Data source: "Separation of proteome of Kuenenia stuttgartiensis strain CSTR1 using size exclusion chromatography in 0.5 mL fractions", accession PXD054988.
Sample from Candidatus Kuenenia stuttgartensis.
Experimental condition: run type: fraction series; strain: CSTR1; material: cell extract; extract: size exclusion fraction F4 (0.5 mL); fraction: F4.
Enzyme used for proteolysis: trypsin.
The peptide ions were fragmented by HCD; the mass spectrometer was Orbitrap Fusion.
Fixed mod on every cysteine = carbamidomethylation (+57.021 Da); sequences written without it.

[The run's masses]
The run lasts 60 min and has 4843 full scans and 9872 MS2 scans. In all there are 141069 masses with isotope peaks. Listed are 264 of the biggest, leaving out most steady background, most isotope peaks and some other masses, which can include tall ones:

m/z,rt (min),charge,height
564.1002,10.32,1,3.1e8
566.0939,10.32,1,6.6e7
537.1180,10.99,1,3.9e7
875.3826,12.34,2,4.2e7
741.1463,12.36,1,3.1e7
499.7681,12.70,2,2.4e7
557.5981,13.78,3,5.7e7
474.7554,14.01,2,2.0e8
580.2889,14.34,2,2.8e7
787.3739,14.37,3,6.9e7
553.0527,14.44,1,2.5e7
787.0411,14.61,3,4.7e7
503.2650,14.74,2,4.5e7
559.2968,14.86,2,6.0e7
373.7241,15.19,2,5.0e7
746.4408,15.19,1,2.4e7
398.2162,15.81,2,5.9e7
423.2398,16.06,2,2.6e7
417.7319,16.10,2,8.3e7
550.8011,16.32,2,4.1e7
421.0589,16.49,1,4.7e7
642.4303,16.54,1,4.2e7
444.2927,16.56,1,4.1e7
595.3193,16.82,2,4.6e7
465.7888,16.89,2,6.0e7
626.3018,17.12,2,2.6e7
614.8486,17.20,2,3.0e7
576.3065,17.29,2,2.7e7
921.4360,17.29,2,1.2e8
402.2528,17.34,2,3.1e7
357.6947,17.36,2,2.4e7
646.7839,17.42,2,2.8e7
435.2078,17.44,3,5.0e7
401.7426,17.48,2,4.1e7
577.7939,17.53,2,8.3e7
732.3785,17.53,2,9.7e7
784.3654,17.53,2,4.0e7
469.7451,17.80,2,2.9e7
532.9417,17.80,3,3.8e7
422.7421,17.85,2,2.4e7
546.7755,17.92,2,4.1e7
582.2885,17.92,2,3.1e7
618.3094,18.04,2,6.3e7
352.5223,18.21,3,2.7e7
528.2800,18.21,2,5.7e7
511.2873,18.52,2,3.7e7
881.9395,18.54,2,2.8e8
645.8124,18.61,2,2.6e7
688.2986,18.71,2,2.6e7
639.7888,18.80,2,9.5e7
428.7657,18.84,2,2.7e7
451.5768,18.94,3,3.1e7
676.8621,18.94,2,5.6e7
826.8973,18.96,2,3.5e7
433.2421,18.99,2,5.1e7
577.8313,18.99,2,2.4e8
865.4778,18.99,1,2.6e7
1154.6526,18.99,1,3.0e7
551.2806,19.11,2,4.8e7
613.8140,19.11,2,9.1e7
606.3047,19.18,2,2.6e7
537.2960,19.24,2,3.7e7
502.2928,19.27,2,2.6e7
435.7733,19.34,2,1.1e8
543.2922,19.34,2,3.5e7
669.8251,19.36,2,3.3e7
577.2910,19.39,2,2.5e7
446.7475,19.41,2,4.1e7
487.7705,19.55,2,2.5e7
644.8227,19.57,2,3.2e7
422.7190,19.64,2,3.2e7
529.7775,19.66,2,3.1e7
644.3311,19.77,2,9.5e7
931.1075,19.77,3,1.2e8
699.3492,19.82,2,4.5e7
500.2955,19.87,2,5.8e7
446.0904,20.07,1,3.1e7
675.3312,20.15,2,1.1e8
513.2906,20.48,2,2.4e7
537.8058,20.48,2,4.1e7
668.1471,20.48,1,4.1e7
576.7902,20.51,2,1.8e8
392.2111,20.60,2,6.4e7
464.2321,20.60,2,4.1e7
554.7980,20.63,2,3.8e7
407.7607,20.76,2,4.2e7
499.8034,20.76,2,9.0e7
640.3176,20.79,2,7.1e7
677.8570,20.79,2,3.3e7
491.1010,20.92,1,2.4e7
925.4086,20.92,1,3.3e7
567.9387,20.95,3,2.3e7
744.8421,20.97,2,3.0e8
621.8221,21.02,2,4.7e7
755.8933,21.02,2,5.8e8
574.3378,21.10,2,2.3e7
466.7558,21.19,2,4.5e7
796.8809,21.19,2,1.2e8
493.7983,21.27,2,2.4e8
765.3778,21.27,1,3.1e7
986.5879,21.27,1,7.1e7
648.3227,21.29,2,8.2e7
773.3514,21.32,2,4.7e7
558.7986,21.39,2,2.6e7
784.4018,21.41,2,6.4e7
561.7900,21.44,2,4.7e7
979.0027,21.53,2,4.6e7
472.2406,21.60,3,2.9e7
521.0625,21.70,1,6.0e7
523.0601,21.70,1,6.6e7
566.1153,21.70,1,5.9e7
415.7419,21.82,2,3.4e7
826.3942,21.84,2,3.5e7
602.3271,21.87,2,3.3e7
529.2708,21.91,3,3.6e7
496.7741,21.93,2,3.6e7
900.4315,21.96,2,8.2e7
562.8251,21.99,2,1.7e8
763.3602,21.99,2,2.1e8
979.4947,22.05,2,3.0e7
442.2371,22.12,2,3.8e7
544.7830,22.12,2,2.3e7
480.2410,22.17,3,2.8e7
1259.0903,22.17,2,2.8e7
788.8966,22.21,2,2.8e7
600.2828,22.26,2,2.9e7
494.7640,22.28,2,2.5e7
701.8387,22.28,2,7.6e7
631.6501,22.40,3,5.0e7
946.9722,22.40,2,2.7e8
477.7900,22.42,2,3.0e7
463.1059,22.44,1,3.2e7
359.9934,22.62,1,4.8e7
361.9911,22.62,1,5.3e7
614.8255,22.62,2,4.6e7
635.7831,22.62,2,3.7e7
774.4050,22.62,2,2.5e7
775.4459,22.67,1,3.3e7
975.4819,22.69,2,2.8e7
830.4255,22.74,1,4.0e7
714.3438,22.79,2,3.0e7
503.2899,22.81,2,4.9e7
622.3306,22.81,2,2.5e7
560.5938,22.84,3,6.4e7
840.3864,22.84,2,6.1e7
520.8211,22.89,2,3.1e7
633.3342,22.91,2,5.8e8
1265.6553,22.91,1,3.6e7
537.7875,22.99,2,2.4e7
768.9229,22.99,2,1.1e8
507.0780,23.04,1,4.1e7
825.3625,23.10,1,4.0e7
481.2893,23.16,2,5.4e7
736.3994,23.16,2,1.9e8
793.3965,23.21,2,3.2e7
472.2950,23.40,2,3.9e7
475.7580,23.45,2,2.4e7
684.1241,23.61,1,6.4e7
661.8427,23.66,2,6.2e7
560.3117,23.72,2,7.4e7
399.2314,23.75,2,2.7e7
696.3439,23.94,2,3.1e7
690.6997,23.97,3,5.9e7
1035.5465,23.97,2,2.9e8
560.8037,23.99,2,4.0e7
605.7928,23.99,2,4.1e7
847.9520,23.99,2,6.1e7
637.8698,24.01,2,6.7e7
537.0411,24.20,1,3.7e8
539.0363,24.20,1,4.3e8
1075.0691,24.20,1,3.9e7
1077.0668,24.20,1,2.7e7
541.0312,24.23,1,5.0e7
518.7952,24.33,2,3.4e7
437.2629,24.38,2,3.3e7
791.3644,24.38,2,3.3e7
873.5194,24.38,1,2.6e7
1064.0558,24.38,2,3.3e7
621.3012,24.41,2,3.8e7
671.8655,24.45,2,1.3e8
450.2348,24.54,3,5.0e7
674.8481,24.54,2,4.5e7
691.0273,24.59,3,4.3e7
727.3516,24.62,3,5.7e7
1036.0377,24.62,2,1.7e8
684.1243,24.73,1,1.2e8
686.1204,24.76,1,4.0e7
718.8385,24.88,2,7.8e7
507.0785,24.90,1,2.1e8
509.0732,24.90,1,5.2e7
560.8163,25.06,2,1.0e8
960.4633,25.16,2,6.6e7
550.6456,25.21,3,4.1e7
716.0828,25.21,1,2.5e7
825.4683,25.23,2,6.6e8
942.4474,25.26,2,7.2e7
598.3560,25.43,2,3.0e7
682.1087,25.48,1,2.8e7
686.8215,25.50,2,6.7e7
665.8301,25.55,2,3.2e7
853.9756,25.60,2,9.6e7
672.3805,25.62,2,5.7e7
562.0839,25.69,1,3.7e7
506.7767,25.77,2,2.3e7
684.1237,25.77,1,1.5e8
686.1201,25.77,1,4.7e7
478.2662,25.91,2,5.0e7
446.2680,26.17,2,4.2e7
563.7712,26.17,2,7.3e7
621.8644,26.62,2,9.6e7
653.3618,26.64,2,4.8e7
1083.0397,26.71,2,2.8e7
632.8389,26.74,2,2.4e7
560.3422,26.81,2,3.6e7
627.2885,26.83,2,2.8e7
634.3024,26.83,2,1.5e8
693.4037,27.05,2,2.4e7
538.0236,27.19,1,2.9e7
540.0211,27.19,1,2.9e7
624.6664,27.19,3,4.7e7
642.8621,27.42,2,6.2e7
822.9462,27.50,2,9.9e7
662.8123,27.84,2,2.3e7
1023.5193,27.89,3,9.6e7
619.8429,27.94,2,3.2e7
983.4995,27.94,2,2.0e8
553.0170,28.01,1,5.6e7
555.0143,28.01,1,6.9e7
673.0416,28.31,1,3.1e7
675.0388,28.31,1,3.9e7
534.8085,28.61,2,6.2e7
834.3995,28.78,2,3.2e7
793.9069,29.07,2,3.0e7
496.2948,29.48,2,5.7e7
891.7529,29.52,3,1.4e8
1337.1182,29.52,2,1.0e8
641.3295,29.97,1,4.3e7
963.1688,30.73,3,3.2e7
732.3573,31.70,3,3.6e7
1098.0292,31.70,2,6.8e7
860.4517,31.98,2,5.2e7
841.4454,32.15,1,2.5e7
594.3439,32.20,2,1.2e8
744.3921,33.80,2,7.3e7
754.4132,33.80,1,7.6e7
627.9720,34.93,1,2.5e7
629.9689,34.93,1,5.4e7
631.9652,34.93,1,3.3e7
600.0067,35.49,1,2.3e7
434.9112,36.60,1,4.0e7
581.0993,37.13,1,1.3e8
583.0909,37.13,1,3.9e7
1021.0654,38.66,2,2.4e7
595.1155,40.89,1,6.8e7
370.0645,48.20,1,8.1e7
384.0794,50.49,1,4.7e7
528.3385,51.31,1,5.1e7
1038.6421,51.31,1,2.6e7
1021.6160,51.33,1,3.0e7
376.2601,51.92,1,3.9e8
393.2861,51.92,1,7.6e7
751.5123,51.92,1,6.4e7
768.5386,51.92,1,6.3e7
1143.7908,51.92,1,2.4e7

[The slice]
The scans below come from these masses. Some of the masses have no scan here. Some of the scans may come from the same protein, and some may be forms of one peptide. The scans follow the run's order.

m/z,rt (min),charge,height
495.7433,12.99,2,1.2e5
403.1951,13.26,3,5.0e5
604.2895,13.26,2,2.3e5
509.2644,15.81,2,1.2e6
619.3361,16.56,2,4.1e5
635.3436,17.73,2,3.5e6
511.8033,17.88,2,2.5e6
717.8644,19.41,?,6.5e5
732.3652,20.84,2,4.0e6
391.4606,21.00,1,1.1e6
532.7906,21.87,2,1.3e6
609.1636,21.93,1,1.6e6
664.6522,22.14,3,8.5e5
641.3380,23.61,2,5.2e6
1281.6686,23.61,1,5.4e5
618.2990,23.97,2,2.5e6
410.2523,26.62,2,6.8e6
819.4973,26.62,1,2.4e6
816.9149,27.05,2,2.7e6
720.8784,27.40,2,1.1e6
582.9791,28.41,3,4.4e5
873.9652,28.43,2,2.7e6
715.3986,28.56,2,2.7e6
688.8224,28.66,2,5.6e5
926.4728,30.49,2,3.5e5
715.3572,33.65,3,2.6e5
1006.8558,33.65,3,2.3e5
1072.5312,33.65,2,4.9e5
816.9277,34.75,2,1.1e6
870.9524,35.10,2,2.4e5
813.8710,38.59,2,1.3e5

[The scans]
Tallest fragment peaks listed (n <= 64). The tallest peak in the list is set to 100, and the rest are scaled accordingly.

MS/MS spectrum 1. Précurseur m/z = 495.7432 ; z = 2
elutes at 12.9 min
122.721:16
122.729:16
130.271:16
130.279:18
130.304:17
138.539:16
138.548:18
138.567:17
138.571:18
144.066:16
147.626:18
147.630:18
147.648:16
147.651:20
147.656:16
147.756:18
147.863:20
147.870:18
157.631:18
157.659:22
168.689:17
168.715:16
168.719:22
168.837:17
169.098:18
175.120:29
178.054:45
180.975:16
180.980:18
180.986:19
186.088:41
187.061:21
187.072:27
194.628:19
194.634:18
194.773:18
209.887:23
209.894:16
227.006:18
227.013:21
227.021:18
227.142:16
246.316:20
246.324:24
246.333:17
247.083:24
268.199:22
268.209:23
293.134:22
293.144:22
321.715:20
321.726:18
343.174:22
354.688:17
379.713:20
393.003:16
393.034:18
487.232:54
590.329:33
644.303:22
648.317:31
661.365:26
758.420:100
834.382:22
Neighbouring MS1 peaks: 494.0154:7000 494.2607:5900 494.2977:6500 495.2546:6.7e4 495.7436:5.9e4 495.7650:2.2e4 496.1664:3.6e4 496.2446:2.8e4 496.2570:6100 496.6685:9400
Identified fragments: 175.120 is y(1); 648.317 is y(5); 834.382 is y(7); 343.174 is b(3); 487.232 is precursor-NH3^2
Proposed peptides:
* RADAICER, moderate
From: Conserved hypopethical protein (KsCSTR_15790, Q1Q1P4, Kuenenia stuttgartiensis), if the peptide is right

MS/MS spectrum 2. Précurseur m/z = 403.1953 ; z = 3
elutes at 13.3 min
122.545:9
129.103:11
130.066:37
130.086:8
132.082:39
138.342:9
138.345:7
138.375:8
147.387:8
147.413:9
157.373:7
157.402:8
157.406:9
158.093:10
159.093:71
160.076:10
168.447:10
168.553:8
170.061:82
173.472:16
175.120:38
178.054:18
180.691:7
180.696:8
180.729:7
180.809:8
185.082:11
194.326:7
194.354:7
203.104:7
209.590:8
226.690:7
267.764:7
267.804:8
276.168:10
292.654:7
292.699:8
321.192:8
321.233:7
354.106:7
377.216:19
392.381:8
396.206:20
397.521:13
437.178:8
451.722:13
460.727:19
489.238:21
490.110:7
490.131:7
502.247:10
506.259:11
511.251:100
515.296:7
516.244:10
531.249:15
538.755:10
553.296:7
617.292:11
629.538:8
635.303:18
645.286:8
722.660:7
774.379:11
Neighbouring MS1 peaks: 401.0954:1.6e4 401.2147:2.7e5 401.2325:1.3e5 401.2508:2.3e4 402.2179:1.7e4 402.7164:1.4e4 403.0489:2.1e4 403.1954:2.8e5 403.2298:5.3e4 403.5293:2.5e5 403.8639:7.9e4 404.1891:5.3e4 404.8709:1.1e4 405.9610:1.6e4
Identified fragments: 175.120 is y(1); 276.168 is y(2); 377.216 is y(3); 506.259 is y(4); 635.303 is y(5); 396.206 is y(6)^2; 460.727 is y(7)^2; 511.251 is y(8)^2; 158.093 is y(1)-NH3; 617.292 is y(5)-H2O; 774.379 is y(6)-NH3; 451.722 is y(7)-H2O^2; 502.247 is y(8)-H2O^2; 397.521 is precursor-NH3^3; 203.104 is internal TT; 516.244 is internal TERE; 159.093 is imm(W)
Proposed peptides:
* WTEREETTR, very strong
From: Conserved hypopethical protein (KsCSTR_15790, Q1Q1P4, Kuenenia stuttgartiensis)

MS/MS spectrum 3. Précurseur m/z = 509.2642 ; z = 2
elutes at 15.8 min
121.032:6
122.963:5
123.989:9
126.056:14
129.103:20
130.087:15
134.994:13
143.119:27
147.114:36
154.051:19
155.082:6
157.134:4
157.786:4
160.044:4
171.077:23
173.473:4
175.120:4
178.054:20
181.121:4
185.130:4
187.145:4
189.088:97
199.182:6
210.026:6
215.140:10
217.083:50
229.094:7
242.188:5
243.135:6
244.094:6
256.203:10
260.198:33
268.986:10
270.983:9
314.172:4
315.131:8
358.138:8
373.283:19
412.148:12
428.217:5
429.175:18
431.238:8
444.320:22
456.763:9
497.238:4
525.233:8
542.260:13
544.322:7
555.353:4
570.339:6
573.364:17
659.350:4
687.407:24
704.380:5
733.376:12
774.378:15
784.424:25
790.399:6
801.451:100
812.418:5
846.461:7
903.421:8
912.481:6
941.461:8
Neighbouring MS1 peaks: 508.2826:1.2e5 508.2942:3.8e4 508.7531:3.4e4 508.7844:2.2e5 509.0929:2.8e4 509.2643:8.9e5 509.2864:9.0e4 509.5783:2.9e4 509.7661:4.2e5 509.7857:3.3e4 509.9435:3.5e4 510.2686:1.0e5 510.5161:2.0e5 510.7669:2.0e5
Identified fragments: 147.114 is y(1); 260.198 is y(2); 373.283 is y(3); 444.320 is y(4); 573.364 is y(5); 687.407 is y(6); 801.451 is y(7); 217.083 is b(2); 129.103 is y(1)-H2O; 130.087 is y(1)-NH3; 242.188 is y(2)-H2O; 555.353 is y(5)-H2O; 784.424 is y(7)-NH3; 912.481 is y(8)-H2O; 189.088 is a(2); 157.134 is internal AL-CO; 185.130 is internal AL; 229.094 is internal NN; 244.094 is internal EN; 314.172 is internal EAL; 315.131 is internal NEA; 358.138 is internal ENN; 428.217 is internal NEAL; 429.175 is internal NNEA
Proposed peptides:
* SENNEALLK, very strong
From: Conserved hypopethical protein (KsCSTR_15790, Q1Q1P4, Kuenenia stuttgartiensis)

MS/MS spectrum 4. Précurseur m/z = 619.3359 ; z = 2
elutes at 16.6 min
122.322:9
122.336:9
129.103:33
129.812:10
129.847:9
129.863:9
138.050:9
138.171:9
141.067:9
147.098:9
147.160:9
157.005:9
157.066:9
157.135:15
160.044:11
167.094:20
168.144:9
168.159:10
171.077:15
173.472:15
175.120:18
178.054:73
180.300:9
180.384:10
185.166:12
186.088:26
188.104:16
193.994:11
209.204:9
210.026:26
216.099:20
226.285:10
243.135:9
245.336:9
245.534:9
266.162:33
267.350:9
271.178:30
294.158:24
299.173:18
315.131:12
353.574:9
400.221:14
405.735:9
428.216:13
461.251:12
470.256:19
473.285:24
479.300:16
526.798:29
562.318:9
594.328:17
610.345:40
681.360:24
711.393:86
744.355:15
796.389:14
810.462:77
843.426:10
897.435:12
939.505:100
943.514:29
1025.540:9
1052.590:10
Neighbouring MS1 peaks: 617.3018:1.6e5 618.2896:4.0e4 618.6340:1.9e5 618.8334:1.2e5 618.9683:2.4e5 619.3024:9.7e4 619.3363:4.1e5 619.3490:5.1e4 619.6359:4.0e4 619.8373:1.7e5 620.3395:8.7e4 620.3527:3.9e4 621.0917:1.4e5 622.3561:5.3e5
Identified fragments: 175.120 is y(1); 473.285 is y(4); 610.345 is y(5); 711.393 is y(6); 810.462 is y(7); 405.735 is y(7)^2; 939.505 is y(8); 470.256 is y(8)^2; 1052.590 is y(9); 526.798 is y(9)^2; 562.318 is y(10)^2; 186.088 is b(3); 299.173 is b(4); 428.216 is b(5); 461.251 is y(8)-H2O^2; 271.178 is a(4); 400.221 is a(5); 243.135 is internal IE
Proposed peptides:
* GGAIEVTHQAVR, very strong
From: BREX system P-loop protein BrxC (kustc1158, Q1PXE0, Kuenenia stuttgartiensis)

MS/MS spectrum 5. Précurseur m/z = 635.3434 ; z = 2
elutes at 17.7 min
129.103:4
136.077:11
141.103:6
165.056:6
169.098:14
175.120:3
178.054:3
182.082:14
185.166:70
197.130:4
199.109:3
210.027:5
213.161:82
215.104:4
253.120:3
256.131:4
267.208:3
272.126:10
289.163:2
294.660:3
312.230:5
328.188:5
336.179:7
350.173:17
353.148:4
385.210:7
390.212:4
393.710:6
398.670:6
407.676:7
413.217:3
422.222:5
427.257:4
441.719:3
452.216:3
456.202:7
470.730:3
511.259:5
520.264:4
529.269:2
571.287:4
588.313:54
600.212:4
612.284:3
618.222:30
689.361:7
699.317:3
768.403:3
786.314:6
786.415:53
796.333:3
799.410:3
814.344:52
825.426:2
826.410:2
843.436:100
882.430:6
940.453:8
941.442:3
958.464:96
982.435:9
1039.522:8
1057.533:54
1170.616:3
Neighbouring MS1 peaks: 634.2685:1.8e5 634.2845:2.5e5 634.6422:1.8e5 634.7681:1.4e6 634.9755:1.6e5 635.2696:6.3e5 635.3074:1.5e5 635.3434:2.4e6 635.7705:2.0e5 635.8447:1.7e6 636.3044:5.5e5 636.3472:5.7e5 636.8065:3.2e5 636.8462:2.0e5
Identified fragments: 175.120 is y(1); 289.163 is y(2); 390.212 is y(3); 588.313 is y(5); 689.361 is y(6); 786.415 is y(7); 393.710 is y(7)^2; 843.436 is y(8); 422.222 is y(8)^2; 958.464 is y(9); 1057.533 is y(10); 529.269 is y(10)^2; 1170.616 is y(11); 213.161 is b(2); 312.230 is b(3); 427.257 is b(4); 571.287 is y(5)-NH3; 336.179 is y(6)-H2O^2; 768.403 is y(7)-H2O; 825.426 is y(8)-H2O; 826.410 is y(8)-NH3; 413.217 is y(8)-H2O^2; 940.453 is y(9)-H2O; 941.442 is y(9)-NH3; 470.730 is y(9)-H2O^2; 1039.522 is y(10)-H2O; 520.264 is y(10)-H2O^2; 185.166 is a(2); 199.109 is internal PT; 215.104 is internal VD; 256.131 is internal GPT; 272.126 is internal VDG; 328.188 is internal LVD; 385.210 is internal LVDG
Proposed peptides:
* VLVDGPTPTTNR, very strong
From: Conserved hypopethical protein (KsCSTR_15790, Q1Q1P4, Kuenenia stuttgartiensis)

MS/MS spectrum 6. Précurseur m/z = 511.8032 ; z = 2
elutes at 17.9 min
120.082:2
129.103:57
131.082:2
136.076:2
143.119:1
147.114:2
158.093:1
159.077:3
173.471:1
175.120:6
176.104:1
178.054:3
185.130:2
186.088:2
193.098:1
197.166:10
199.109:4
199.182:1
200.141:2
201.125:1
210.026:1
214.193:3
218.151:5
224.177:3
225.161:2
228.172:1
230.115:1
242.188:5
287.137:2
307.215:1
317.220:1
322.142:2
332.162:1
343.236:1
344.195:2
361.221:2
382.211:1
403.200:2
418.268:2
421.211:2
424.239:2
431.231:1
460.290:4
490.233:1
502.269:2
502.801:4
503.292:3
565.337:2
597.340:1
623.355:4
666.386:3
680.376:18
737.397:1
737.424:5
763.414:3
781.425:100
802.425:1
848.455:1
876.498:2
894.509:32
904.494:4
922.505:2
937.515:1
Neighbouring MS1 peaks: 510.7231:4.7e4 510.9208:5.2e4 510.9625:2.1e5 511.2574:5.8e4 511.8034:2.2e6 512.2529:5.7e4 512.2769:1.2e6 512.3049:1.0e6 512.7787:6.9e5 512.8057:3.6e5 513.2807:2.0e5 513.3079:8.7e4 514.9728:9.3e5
Identified fragments: 175.120 is y(1); 361.221 is y(3); 460.290 is y(4); 623.355 is y(5); 680.376 is y(6); 781.425 is y(7); 894.509 is y(8); 242.188 is b(2); 343.236 is b(3); 158.093 is y(1)-NH3; 344.195 is y(3)-NH3; 763.414 is y(7)-H2O; 382.211 is y(7)-H2O^2; 876.498 is y(8)-H2O; 224.177 is b(2)-H2O; 225.161 is b(2)-NH3; 214.193 is a(2); 502.801 is precursor-H2O^2; 503.292 is precursor-NH3^2; 131.082 is internal TG-CO; 159.077 is internal TG; 322.142 is internal TGY; 421.211 is internal TGYV; 136.076 is imm(Y)
Proposed peptides:
* KITGYVSVR, very strong
From: Cytochrome c biogenesis protein (KsCSTR_15050, Q1Q1G8, Kuenenia stuttgartiensis)

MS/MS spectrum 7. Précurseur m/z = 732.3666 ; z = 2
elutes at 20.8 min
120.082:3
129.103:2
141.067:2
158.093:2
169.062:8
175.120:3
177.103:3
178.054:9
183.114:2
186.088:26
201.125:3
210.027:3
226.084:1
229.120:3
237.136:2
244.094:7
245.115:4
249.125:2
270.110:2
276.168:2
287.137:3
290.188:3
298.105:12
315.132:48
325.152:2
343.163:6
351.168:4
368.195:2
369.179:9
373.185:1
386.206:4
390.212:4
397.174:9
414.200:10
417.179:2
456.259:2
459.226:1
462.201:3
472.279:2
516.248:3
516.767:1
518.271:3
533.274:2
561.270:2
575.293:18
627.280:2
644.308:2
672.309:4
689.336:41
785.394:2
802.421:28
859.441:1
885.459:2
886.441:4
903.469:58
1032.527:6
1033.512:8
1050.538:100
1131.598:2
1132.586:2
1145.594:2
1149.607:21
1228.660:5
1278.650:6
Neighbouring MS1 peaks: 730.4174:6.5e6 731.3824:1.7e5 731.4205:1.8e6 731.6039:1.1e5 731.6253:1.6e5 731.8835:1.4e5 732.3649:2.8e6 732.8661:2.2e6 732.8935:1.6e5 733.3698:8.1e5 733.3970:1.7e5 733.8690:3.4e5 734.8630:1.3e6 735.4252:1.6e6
Identified fragments: 175.120 is y(1); 276.168 is y(2); 390.212 is y(3); 518.271 is y(4); 575.293 is y(5); 689.336 is y(6); 802.421 is y(7); 903.469 is y(8); 1050.538 is y(9); 1149.607 is y(10); 1278.650 is y(11); 186.088 is b(2); 315.132 is b(3); 414.200 is b(4); 561.270 is b(5); 373.185 is y(3)-NH3; 672.309 is y(6)-NH3; 785.394 is y(7)-NH3; 885.459 is y(8)-H2O; 886.441 is y(8)-NH3; 1032.527 is y(9)-H2O; 1033.512 is y(9)-NH3; 516.767 is y(9)-H2O^2; 1131.598 is y(10)-H2O; 1132.586 is y(10)-NH3; 169.062 is b(2)-NH3; 298.105 is b(3)-NH3; 397.174 is b(4)-NH3; 644.308 is b(6)-H2O; 158.093 is a(2); 287.137 is a(3); 386.206 is a(4); 533.274 is a(5); 201.125 is internal EV-CO; 226.084 is internal NE-H2O; 229.120 is internal EV; 244.094 is internal NE; 249.125 is internal FT; 325.152 is internal NEV-H2O; 343.163 is internal NEV; 120.082 is imm(F)
Proposed peptides:
* ANEVFTLNGQNTR, very strong
From: Cytochrome c biogenesis protein (KsCSTR_15050, Q1Q1G8, Kuenenia stuttgartiensis)

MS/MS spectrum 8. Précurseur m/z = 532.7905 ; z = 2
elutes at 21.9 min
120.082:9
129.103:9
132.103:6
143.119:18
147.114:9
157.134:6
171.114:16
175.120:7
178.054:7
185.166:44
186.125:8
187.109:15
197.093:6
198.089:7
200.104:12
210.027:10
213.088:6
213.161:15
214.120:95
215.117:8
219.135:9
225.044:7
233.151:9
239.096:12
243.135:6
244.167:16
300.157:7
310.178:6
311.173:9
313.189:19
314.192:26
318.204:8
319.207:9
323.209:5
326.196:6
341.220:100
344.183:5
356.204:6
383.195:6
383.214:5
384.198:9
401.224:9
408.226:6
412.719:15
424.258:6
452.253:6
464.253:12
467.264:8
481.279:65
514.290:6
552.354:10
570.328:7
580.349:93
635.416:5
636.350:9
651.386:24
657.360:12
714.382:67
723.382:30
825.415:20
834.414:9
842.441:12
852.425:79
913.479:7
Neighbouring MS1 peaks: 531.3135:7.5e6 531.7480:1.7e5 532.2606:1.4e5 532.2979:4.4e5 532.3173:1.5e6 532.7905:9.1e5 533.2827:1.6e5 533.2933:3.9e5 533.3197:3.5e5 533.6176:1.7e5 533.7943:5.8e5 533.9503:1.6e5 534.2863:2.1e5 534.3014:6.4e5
Identified fragments: 175.120 is y(1); 636.350 is y(6); 723.382 is y(7); 852.425 is y(8); 213.161 is b(2); 834.414 is y(8)-H2O; 185.166 is a(2); 120.082 is imm(F)
Proposed peptides:
* VIESGSGLFR, strong
From: BREX system P-loop protein BrxC (kustc1158, Q1PXE0, Kuenenia stuttgartiensis)

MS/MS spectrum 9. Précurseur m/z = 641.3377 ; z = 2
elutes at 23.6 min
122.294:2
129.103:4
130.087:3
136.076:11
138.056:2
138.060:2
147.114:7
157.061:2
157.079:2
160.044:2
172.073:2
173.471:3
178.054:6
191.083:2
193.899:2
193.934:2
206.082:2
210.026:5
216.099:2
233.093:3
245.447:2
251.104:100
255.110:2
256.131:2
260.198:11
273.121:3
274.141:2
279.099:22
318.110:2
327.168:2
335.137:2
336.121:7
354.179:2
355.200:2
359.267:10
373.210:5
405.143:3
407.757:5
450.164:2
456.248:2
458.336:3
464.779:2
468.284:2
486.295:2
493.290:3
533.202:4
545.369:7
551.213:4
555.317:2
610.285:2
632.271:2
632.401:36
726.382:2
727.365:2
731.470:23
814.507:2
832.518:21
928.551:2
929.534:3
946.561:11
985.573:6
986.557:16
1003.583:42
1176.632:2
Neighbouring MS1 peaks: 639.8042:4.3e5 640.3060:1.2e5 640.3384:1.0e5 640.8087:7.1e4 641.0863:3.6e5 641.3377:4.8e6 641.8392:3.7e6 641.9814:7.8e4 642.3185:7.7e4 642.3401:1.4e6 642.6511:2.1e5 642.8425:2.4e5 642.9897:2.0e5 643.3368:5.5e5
Identified fragments: 147.114 is y(1); 260.198 is y(2); 359.267 is y(3); 458.336 is y(4); 545.369 is y(5); 632.401 is y(6); 731.470 is y(7); 832.518 is y(8); 946.561 is y(9); 1003.583 is y(10); 279.099 is b(2); 336.121 is b(3); 450.164 is b(4); 551.213 is b(5); 129.103 is y(1)-H2O; 130.087 is y(1)-NH3; 814.507 is y(8)-H2O; 407.757 is y(8)-H2O^2; 928.551 is y(9)-H2O; 929.534 is y(9)-NH3; 464.779 is y(9)-H2O^2; 985.573 is y(10)-H2O; 986.557 is y(10)-NH3; 493.290 is y(10)-H2O^2; 318.110 is b(3)-H2O; 533.202 is b(5)-H2O; 632.271 is b(6)-H2O; 251.104 is a(2); 172.073 is internal GN; 216.099 is internal NT; 255.110 is internal GNT-H2O; 256.131 is internal VSS-H2O; 273.121 is internal GNT; 274.141 is internal VSS; 335.137 is internal YGN; 373.210 is internal VSSV; 136.076 is imm(Y)
Proposed peptides:
* DYGNTVSSVVLK, very strong
From: Cytochrome c biogenesis protein (KsCSTR_15050, Q1Q1G8, Kuenenia stuttgartiensis)

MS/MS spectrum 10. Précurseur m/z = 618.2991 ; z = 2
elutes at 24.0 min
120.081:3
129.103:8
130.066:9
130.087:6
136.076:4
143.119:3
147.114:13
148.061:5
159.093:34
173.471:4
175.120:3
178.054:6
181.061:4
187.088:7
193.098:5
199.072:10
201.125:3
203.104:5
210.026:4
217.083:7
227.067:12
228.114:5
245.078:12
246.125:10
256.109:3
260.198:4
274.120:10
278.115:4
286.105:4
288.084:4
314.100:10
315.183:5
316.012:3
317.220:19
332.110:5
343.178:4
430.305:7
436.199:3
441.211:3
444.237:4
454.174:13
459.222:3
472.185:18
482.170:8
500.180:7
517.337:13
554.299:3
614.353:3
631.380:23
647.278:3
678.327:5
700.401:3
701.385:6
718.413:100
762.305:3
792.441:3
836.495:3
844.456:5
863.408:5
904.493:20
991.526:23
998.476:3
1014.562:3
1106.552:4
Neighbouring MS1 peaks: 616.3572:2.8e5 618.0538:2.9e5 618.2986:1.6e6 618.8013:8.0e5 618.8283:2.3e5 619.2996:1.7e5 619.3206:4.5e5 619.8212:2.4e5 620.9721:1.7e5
Identified fragments: 147.114 is y(1); 260.198 is y(2); 317.220 is y(3); 430.305 is y(4); 517.337 is y(5); 631.380 is y(6); 718.413 is y(7); 904.493 is y(8); 991.526 is y(9); 1106.552 is y(10); 245.078 is b(2); 332.110 is b(3); 129.103 is y(1)-H2O; 130.087 is y(1)-NH3; 614.353 is y(6)-NH3; 700.401 is y(7)-H2O; 701.385 is y(7)-NH3; 444.237 is y(8)-NH3^2; 227.067 is b(2)-H2O; 314.100 is b(3)-H2O; 500.180 is b(4)-H2O; 217.083 is a(2); 201.125 is internal SL; 246.125 is internal SW-CO; 256.109 is internal SW-H2O; 274.120 is internal SW; 159.093 is imm(W)
Proposed peptides:
* EDSWSNSLGIK, very strong
From: BREX system P-loop protein BrxC (kustc1158, Q1PXE0, Kuenenia stuttgartiensis)

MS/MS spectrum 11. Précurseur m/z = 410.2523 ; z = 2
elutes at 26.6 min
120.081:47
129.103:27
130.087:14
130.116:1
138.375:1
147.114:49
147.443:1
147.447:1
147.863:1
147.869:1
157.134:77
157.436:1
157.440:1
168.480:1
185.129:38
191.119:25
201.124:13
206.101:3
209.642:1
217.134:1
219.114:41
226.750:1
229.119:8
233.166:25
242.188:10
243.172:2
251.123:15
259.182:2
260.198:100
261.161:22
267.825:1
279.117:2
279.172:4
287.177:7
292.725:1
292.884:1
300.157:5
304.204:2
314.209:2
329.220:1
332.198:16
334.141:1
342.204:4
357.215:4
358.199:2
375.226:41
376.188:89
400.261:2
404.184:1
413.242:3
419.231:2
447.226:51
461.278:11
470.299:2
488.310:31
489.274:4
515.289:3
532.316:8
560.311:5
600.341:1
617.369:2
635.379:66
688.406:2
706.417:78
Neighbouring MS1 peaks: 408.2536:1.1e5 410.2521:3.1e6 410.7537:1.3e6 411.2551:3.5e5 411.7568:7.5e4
Identified fragments: 147.114 is y(1); 260.198 is y(2); 375.226 is y(3); 488.310 is y(4); 635.379 is y(5); 706.417 is y(6); 185.129 is b(2); 332.198 is b(3); 560.311 is b(5); 129.103 is y(1)-H2O; 130.087 is y(1)-NH3; 242.188 is y(2)-H2O; 243.172 is y(2)-NH3; 357.215 is y(3)-H2O; 358.199 is y(3)-NH3; 470.299 is y(4)-H2O; 617.369 is y(5)-H2O; 688.406 is y(6)-H2O; 157.134 is a(2); 304.204 is a(3); 532.316 is a(5); 191.119 is internal AF-CO; 201.124 is internal LD-CO; 219.114 is internal AF; 229.119 is internal LD; 233.166 is internal FL-CO; 261.161 is internal FL; 342.204 is internal LDI; 376.188 is internal FLD; 447.226 is internal AFLD; 489.274 is internal FLDI; 120.081 is imm(F)
Proposed peptides:
* IAFLDIK, very strong
From: Cytochrome c biogenesis protein (KsCSTR_15050, Q1Q1G8, Kuenenia stuttgartiensis)

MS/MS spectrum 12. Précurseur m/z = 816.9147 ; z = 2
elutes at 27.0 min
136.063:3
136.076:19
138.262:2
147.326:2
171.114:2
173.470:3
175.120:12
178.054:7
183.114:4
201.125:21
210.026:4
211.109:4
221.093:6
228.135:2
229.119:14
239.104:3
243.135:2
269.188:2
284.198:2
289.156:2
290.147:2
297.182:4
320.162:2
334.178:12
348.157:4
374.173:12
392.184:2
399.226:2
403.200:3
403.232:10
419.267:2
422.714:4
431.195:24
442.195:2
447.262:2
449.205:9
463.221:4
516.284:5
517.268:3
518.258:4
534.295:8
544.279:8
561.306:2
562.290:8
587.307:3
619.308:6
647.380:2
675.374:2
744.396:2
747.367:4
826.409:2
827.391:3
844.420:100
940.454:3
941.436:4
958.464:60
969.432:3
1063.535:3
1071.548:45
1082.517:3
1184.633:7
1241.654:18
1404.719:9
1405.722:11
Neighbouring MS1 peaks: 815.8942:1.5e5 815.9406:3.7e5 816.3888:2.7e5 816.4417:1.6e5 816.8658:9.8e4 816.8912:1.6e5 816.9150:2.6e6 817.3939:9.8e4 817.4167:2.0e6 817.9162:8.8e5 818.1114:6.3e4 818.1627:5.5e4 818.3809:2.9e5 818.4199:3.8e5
Identified fragments: 175.120 is y(1); 290.147 is y(2); 403.232 is y(3); 518.258 is y(4); 619.308 is y(5); 747.367 is y(6); 844.420 is y(7); 422.714 is y(7)^2; 958.464 is y(8); 1071.548 is y(9); 1184.633 is y(10); 1241.654 is y(11); 1404.719 is y(12); 229.119 is b(2); 392.184 is b(3); 449.205 is b(4); 562.290 is b(5); 675.374 is b(6); 826.409 is y(7)-H2O; 827.391 is y(7)-NH3; 940.454 is y(8)-H2O; 941.436 is y(8)-NH3; 211.109 is b(2)-H2O; 374.173 is b(3)-H2O; 431.195 is b(4)-H2O; 544.279 is b(5)-H2O; 201.125 is a(2); 534.295 is a(5); 647.380 is a(6); 171.114 is internal GL; 221.093 is internal YG; 228.135 is internal LN; 284.198 is internal GLL; 320.162 is internal VYG; 334.178 is internal YGL; 442.195 is internal PQTD; 447.262 is internal YGLL; 136.076 is imm(Y); 1405.722 is y(12) iso1
Proposed peptides:
* EVYGLLNPQTDLDR, very strong
From: Conserved hypopethical protein (KsCSTR_15790, Q1Q1P4, Kuenenia stuttgartiensis)

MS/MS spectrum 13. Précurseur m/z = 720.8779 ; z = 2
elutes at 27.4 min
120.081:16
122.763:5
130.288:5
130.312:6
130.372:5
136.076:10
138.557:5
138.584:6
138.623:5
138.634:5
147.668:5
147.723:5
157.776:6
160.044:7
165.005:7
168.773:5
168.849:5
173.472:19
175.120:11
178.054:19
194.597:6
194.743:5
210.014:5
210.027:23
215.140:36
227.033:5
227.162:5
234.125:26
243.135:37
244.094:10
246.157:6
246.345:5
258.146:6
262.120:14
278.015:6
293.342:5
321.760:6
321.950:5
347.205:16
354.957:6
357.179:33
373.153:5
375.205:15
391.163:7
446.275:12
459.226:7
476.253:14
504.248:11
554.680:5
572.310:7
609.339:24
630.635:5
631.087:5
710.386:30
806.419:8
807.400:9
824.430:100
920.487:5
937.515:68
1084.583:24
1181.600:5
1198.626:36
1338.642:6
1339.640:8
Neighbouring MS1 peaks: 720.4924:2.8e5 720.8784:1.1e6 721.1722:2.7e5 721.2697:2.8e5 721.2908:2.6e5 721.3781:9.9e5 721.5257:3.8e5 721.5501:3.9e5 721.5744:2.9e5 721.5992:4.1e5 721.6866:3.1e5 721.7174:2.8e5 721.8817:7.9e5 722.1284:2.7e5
Identified fragments: 175.120 is y(1); 246.157 is y(2); 347.205 is y(3); 446.275 is y(4); 609.339 is y(5); 710.386 is y(6); 824.430 is y(7); 937.515 is y(8); 1084.583 is y(9); 1198.626 is y(10); 243.135 is b(2); 357.179 is b(3); 504.248 is b(4); 806.419 is y(7)-H2O; 807.400 is y(7)-NH3; 920.487 is y(8)-NH3; 1181.600 is y(10)-NH3; 215.140 is a(2); 476.253 is a(4); 234.125 is internal NF-CO; 244.094 is internal EN; 262.120 is internal NF; 373.153 is internal ENF-H2O; 375.205 is internal NFL; 391.163 is internal ENF; 120.081 is imm(F); 136.076 is imm(Y)
Proposed peptides:
* LENFLNTYVTAR, very strong
From: Conserved hypopethical protein (KsCSTR_15790, Q1Q1P4, Kuenenia stuttgartiensis)

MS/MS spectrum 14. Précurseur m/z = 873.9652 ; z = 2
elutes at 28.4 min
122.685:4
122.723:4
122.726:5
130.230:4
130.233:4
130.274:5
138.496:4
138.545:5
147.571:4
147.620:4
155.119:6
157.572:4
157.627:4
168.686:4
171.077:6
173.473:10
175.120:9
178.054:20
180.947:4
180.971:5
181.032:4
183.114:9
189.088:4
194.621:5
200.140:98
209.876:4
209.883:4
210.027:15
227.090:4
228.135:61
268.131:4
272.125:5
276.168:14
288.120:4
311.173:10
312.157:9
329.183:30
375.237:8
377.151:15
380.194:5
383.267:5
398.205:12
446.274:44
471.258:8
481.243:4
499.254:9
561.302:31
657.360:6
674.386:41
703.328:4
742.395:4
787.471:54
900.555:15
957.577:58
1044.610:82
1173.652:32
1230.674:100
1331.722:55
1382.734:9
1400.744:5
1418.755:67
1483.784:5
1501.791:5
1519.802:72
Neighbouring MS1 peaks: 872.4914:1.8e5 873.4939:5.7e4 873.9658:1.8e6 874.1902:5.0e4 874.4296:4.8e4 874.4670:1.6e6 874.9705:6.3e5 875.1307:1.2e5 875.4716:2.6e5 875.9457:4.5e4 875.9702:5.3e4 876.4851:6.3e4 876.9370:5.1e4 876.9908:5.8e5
Identified fragments: 175.120 is y(1); 276.168 is y(2); 375.237 is y(3); 446.274 is y(4); 561.302 is y(5); 674.386 is y(6); 787.471 is y(7); 900.555 is y(8); 957.577 is y(9); 1044.610 is y(10); 1173.652 is y(11); 1230.674 is y(12); 1331.722 is y(13); 1418.755 is y(14); 1519.802 is y(15); 228.135 is b(2); 329.183 is b(3); 703.328 is b(7); 657.360 is y(6)-NH3; 1400.744 is y(14)-H2O; 1501.791 is y(15)-H2O; 311.173 is b(3)-H2O; 312.157 is b(3)-NH3; 398.205 is b(4)-H2O; 499.254 is b(5)-H2O; 200.140 is a(2); 171.077 is internal TS-H2O; 189.088 is internal TS; 288.120 is internal TGE
Proposed peptides:
* NITSTGESGLLLDAVTR, very strong
From: Ion-translocating oxidoreductase complex subunit D (rfnD, Q1Q5X4, Kuenenia stuttgartiensis)

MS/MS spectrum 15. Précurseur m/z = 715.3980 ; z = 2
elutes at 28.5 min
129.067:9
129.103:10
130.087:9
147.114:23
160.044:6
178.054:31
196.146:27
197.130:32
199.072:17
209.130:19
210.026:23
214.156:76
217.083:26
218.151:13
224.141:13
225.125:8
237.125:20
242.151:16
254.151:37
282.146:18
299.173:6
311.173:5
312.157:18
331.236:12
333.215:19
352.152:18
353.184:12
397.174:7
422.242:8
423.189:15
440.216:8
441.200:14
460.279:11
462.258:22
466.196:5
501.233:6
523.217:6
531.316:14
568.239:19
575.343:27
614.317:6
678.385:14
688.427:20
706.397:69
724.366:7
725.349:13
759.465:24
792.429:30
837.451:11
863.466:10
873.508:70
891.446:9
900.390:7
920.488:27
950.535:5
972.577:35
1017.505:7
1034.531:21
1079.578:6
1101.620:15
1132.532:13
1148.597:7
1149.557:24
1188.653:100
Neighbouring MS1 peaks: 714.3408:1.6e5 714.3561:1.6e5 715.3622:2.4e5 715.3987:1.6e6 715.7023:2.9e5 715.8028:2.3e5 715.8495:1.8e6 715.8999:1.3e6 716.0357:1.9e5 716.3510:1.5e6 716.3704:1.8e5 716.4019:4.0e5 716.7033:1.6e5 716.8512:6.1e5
Identified fragments: 147.114 is y(1); 333.215 is y(3); 462.258 is y(4); 575.343 is y(5); 688.427 is y(6); 759.465 is y(7); 873.508 is y(8); 972.577 is y(9); 1101.620 is y(10); 1188.653 is y(11); 242.151 is b(2); 129.103 is y(1)-H2O; 130.087 is y(1)-NH3; 224.141 is b(2)-H2O; 225.125 is b(2)-NH3; 311.173 is b(3)-H2O; 312.157 is b(3)-NH3; 440.216 is b(4)-H2O; 441.200 is b(4)-NH3; 724.366 is b(7)-H2O; 725.349 is b(7)-NH3; 837.451 is b(8)-H2O; 950.535 is b(9)-H2O; 1079.578 is b(10)-H2O; 214.156 is a(2); 706.397 is precursor-H2O^2; 199.072 is internal SE-H2O; 217.083 is internal SE; 299.173 is internal NAL
Proposed peptides:
* QISEVNALLESVK, very strong
From: Conserved hypopethical protein (KsCSTR_15790, Q1Q1P4, Kuenenia stuttgartiensis)

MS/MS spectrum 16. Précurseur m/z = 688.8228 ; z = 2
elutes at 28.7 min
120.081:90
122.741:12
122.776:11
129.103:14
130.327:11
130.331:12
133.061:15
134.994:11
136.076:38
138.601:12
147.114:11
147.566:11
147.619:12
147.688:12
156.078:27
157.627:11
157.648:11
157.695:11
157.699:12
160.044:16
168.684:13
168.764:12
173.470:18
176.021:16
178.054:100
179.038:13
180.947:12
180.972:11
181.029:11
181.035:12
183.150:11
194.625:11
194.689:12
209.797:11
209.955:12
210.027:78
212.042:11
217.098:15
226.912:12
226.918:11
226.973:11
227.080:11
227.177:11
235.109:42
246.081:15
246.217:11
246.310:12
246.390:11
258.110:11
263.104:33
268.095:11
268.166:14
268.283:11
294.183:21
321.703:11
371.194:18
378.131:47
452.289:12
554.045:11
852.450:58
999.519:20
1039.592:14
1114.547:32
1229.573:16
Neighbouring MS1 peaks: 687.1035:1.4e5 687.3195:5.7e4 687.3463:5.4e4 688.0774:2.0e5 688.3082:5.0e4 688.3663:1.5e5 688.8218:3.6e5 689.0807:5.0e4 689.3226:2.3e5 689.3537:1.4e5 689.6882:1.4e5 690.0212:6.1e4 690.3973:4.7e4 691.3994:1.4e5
Identified fragments: 147.114 is y(1); 294.183 is y(2); 852.450 is y(8); 999.519 is y(9); 1114.547 is y(10); 1229.573 is y(11); 263.104 is b(2); 378.131 is b(3); 129.103 is y(1)-H2O; 235.109 is a(2); 120.081 is imm(F)
Proposed peptides:
* FDDFGDSSLVFK, very strong
From: Putative MscS family protein.1 (KsCSTR_03510, A0A6G7GJD0, Kuenenia stuttgartiensis)

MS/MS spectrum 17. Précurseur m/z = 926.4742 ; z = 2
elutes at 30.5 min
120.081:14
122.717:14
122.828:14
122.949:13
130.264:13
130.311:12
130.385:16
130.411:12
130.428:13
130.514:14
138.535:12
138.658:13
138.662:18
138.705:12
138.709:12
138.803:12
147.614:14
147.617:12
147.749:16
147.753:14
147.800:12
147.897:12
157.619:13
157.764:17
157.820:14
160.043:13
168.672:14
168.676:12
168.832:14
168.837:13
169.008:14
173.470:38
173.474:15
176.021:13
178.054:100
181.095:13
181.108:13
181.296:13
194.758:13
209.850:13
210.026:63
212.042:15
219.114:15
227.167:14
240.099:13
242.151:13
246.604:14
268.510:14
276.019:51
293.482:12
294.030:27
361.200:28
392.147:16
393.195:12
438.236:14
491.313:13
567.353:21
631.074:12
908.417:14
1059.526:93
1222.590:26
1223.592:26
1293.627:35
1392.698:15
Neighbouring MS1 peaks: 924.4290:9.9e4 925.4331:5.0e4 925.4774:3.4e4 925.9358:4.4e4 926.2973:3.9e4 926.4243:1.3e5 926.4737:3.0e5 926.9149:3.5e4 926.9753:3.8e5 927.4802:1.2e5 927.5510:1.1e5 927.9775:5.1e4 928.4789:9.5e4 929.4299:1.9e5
Identified fragments: 361.200 is y(2); 1059.526 is y(9); 1222.590 is y(10); 1293.627 is y(11); 1392.698 is y(12); 219.114 is b(2); 120.081 is imm(F); 1223.592 is y(10) iso1
Proposed peptides:
* AFLQVAYPVSVNSDWR, strong
From: Ion-translocating oxidoreductase complex subunit D (rfnD, Q1Q5X4, Kuenenia stuttgartiensis)

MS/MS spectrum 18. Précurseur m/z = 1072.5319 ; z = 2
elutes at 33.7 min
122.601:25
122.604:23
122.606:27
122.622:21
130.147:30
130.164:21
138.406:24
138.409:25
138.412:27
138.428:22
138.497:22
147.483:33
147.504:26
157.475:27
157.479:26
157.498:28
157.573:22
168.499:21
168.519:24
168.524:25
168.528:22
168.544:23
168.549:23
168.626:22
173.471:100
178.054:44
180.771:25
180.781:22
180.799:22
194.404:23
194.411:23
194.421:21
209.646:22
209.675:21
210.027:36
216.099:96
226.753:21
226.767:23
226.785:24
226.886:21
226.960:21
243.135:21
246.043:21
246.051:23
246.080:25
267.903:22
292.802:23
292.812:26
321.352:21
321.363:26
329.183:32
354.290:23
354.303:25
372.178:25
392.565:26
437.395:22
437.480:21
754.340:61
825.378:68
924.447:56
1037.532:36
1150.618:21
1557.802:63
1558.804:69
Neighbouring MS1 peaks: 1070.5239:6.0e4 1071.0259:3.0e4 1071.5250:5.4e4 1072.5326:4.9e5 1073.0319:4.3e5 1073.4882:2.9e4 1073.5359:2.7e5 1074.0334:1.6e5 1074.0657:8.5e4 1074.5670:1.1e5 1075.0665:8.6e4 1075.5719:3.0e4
Identified fragments: 754.340 is y(7); 825.378 is y(8); 924.447 is y(9); 1037.532 is y(10); 1150.618 is y(11); 1557.802 is y(14); 216.099 is b(2); 329.183 is b(3); 372.178 is internal LEE; 1558.804 is y(14) iso1
Proposed peptides:
* SQLEEPFYLLVAGEYNSGK, strong
From: Conserved hypopethical protein (KsCSTR_15790, Q1Q1P4, Kuenenia stuttgartiensis)

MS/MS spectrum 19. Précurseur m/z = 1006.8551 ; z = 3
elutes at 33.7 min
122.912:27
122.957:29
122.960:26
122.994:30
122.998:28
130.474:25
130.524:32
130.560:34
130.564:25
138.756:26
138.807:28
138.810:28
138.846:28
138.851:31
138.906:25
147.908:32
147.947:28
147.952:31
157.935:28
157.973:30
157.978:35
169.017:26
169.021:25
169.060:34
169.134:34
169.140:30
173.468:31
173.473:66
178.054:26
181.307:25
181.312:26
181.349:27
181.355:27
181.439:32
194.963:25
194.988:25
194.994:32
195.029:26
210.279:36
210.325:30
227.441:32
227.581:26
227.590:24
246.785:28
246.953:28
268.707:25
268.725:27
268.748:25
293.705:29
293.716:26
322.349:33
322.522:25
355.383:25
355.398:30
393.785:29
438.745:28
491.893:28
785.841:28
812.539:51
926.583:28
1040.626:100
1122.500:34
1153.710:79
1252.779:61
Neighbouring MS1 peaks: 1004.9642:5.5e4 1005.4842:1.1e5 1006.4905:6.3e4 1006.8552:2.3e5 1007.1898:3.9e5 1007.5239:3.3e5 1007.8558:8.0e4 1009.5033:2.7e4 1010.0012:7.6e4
Identified fragments: 812.539 is y(8); 926.583 is y(9); 1040.626 is y(10); 1153.710 is y(11); 1252.779 is y(12); 1122.500 is b(10); 785.841 is b(14)^2
Proposed peptides:
* KDGAEYEDTIGYNNPVVLNNGALAVLLR, strong
From: Cytochrome c biogenesis protein (KsCSTR_15050, Q1Q1G8, Kuenenia stuttgartiensis)

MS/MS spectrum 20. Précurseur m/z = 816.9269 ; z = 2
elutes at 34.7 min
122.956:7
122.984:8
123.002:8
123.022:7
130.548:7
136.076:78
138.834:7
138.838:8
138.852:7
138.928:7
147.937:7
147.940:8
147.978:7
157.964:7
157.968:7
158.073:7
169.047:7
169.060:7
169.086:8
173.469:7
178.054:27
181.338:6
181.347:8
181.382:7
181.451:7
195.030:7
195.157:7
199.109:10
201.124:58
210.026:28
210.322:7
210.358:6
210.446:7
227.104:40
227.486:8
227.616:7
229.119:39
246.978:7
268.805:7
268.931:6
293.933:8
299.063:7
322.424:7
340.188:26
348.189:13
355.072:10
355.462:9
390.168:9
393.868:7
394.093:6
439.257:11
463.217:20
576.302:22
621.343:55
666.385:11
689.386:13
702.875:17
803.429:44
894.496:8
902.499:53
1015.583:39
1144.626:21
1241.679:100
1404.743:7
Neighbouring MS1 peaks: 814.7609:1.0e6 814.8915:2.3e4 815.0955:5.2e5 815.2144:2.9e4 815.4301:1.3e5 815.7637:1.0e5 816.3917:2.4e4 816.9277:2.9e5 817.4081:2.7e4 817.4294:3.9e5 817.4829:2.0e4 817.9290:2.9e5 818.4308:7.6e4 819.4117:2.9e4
Identified fragments: 348.189 is y(3); 463.217 is y(4); 576.302 is y(5); 689.386 is y(6); 803.429 is y(7); 902.499 is y(8); 1015.583 is y(9); 1144.626 is y(10); 1241.679 is y(11); 621.343 is y(11)^2; 1404.743 is y(12); 702.875 is y(12)^2; 229.119 is b(2); 201.124 is a(2); 199.109 is internal PE-CO; 227.104 is internal PE; 340.188 is internal PEI; 390.168 is internal YPE; 439.257 is internal PEIV; 666.385 is internal PEIVNL; 136.076 is imm(Y)
Proposed peptides:
* DIYPEIVNLLDNSK, very strong
From: Conserved hypopethical protein (KsCSTR_15790, Q1Q1P4, Kuenenia stuttgartiensis)

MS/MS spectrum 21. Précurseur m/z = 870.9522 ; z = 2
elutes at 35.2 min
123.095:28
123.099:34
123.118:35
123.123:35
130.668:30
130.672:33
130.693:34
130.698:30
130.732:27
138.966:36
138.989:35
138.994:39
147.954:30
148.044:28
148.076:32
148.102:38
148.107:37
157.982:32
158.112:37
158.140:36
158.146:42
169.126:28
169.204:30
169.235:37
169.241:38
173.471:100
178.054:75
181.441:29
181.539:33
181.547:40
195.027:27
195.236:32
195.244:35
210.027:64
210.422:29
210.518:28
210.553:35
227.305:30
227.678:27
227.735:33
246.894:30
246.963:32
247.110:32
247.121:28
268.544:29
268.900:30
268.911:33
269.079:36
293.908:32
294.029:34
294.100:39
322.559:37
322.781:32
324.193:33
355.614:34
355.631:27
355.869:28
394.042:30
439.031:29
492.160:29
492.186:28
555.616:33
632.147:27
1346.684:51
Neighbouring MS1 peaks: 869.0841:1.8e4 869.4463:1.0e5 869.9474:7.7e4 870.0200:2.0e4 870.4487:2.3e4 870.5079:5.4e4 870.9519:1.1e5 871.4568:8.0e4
Identified fragments: none
Proposed peptides: no reliable match

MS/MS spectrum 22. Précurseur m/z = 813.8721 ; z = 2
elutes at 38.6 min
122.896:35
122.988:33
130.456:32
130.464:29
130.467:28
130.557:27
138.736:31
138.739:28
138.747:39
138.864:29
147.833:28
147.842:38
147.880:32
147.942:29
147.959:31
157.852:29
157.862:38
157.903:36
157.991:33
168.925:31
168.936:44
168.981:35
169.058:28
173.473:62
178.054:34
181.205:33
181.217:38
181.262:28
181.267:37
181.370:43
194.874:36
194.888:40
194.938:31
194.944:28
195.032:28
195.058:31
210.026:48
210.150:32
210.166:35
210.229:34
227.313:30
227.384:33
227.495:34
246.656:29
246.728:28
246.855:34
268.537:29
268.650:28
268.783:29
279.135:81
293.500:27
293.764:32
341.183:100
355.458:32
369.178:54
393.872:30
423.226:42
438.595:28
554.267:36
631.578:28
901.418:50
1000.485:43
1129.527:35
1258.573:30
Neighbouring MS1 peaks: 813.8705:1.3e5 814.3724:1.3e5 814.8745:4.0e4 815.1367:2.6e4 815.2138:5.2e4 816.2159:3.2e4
Identified fragments: 423.226 is y(3); 554.267 is y(4); 901.418 is y(7); 1000.485 is y(8); 1129.527 is y(9); 1258.573 is y(10); 369.178 is b(4); 341.183 is a(4)
Proposed peptides:
* [-17.0265]-QSGIEEVEAFMFEK, strong
From: Conserved hypopethical protein (KsCSTR_15790, Q1Q1P4, Kuenenia stuttgartiensis)

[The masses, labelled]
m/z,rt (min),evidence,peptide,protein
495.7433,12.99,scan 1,RADAICER (uncertain),"Conserved hypopethical protein (Q1Q1P4), if the peptide is right"
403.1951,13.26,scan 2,WTEREETTR,Conserved hypopethical protein (Q1Q1P4)
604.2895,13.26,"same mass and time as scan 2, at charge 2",WTEREETTR,Conserved hypopethical protein (Q1Q1P4)
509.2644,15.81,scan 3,SENNEALLK,Conserved hypopethical protein (Q1Q1P4)
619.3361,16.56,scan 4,GGAIEVTHQAVR,BREX system P-loop protein BrxC (Q1PXE0)
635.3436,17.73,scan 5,VLVDGPTPTTNR,Conserved hypopethical protein (Q1Q1P4)
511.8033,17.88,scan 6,KITGYVSVR,Cytochrome c biogenesis protein (Q1Q1G8)
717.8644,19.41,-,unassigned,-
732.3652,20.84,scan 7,ANEVFTLNGQNTR,Cytochrome c biogenesis protein (Q1Q1G8)
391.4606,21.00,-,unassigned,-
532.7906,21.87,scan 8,VIESGSGLFR,BREX system P-loop protein BrxC (Q1PXE0)
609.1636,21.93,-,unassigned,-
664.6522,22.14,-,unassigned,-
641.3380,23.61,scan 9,DYGNTVSSVVLK,Cytochrome c biogenesis protein (Q1Q1G8)
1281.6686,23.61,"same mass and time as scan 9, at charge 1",DYGNTVSSVVLK,Cytochrome c biogenesis protein (Q1Q1G8)
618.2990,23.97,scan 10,EDSWSNSLGIK,BREX system P-loop protein BrxC (Q1PXE0)
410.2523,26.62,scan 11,IAFLDIK,Cytochrome c biogenesis protein (Q1Q1G8)
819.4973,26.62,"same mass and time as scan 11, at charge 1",IAFLDIK,Cytochrome c biogenesis protein (Q1Q1G8)
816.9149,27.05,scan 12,EVYGLLNPQTDLDR,Conserved hypopethical protein (Q1Q1P4)
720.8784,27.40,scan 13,LENFLNTYVTAR,Conserved hypopethical protein (Q1Q1P4)
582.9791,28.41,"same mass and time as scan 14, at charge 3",NITSTGESGLLLDAVTR,rfnD
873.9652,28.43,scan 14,NITSTGESGLLLDAVTR,rfnD
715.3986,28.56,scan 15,QISEVNALLESVK,Conserved hypopethical protein (Q1Q1P4)
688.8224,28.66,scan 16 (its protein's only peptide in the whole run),FDDFGDSSLVFK,Putative MscS family protein.1 (A0A6G7GJD0) (rests on one peptide)
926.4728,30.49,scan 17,AFLQVAYPVSVNSDWR,rfnD
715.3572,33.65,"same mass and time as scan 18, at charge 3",SQLEEPFYLLVAGEYNSGK,Conserved hypopethical protein (Q1Q1P4)
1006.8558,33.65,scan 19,KDGAEYEDTIGYNNPVVLNNGALAVLLR,Cytochrome c biogenesis protein (Q1Q1G8)
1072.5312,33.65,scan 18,SQLEEPFYLLVAGEYNSGK,Conserved hypopethical protein (Q1Q1P4)
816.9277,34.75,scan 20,DIYPEIVNLLDNSK,Conserved hypopethical protein (Q1Q1P4)
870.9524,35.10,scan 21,unassigned,-
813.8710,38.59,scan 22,[-17.0265]-QSGIEEVEAFMFEK,Conserved hypopethical protein (Q1Q1P4)

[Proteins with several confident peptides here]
- Scans 2, 3, 5, 12, 13, 15, 18, 20 and 22: 9 peptides of Conserved hypopethical protein (KsCSTR_15790, Q1Q1P4, Kuenenia stuttgartiensis). These scans cover residues 12-25, 45-63, 75-86, 225-247, 326-337, 356-369 and 551-572 of its 581 residues. Scan 1 may belong here too.
- Scans 4, 8 and 10: 3 peptides of BREX system P-loop protein BrxC (kustc1158, Q1PXE0, Kuenenia stuttgartiensis). These scans cover residues 224-234, 729-738 and 872-883 of its 1220 residues.
- Scans 6, 7, 9, 11 and 19: 5 peptides of Cytochrome c biogenesis protein (KsCSTR_15050, Q1Q1G8, Kuenenia stuttgartiensis). These scans cover residues 157-205, 215-227 and 273-279 of its 322 residues.
- Scans 14 and 17: 2 peptides of Ion-translocating oxidoreductase complex subunit D (rfnD, Q1Q5X4, Kuenenia stuttgartiensis). These scans cover residues 137-152 and 165-181 of its 343 residues.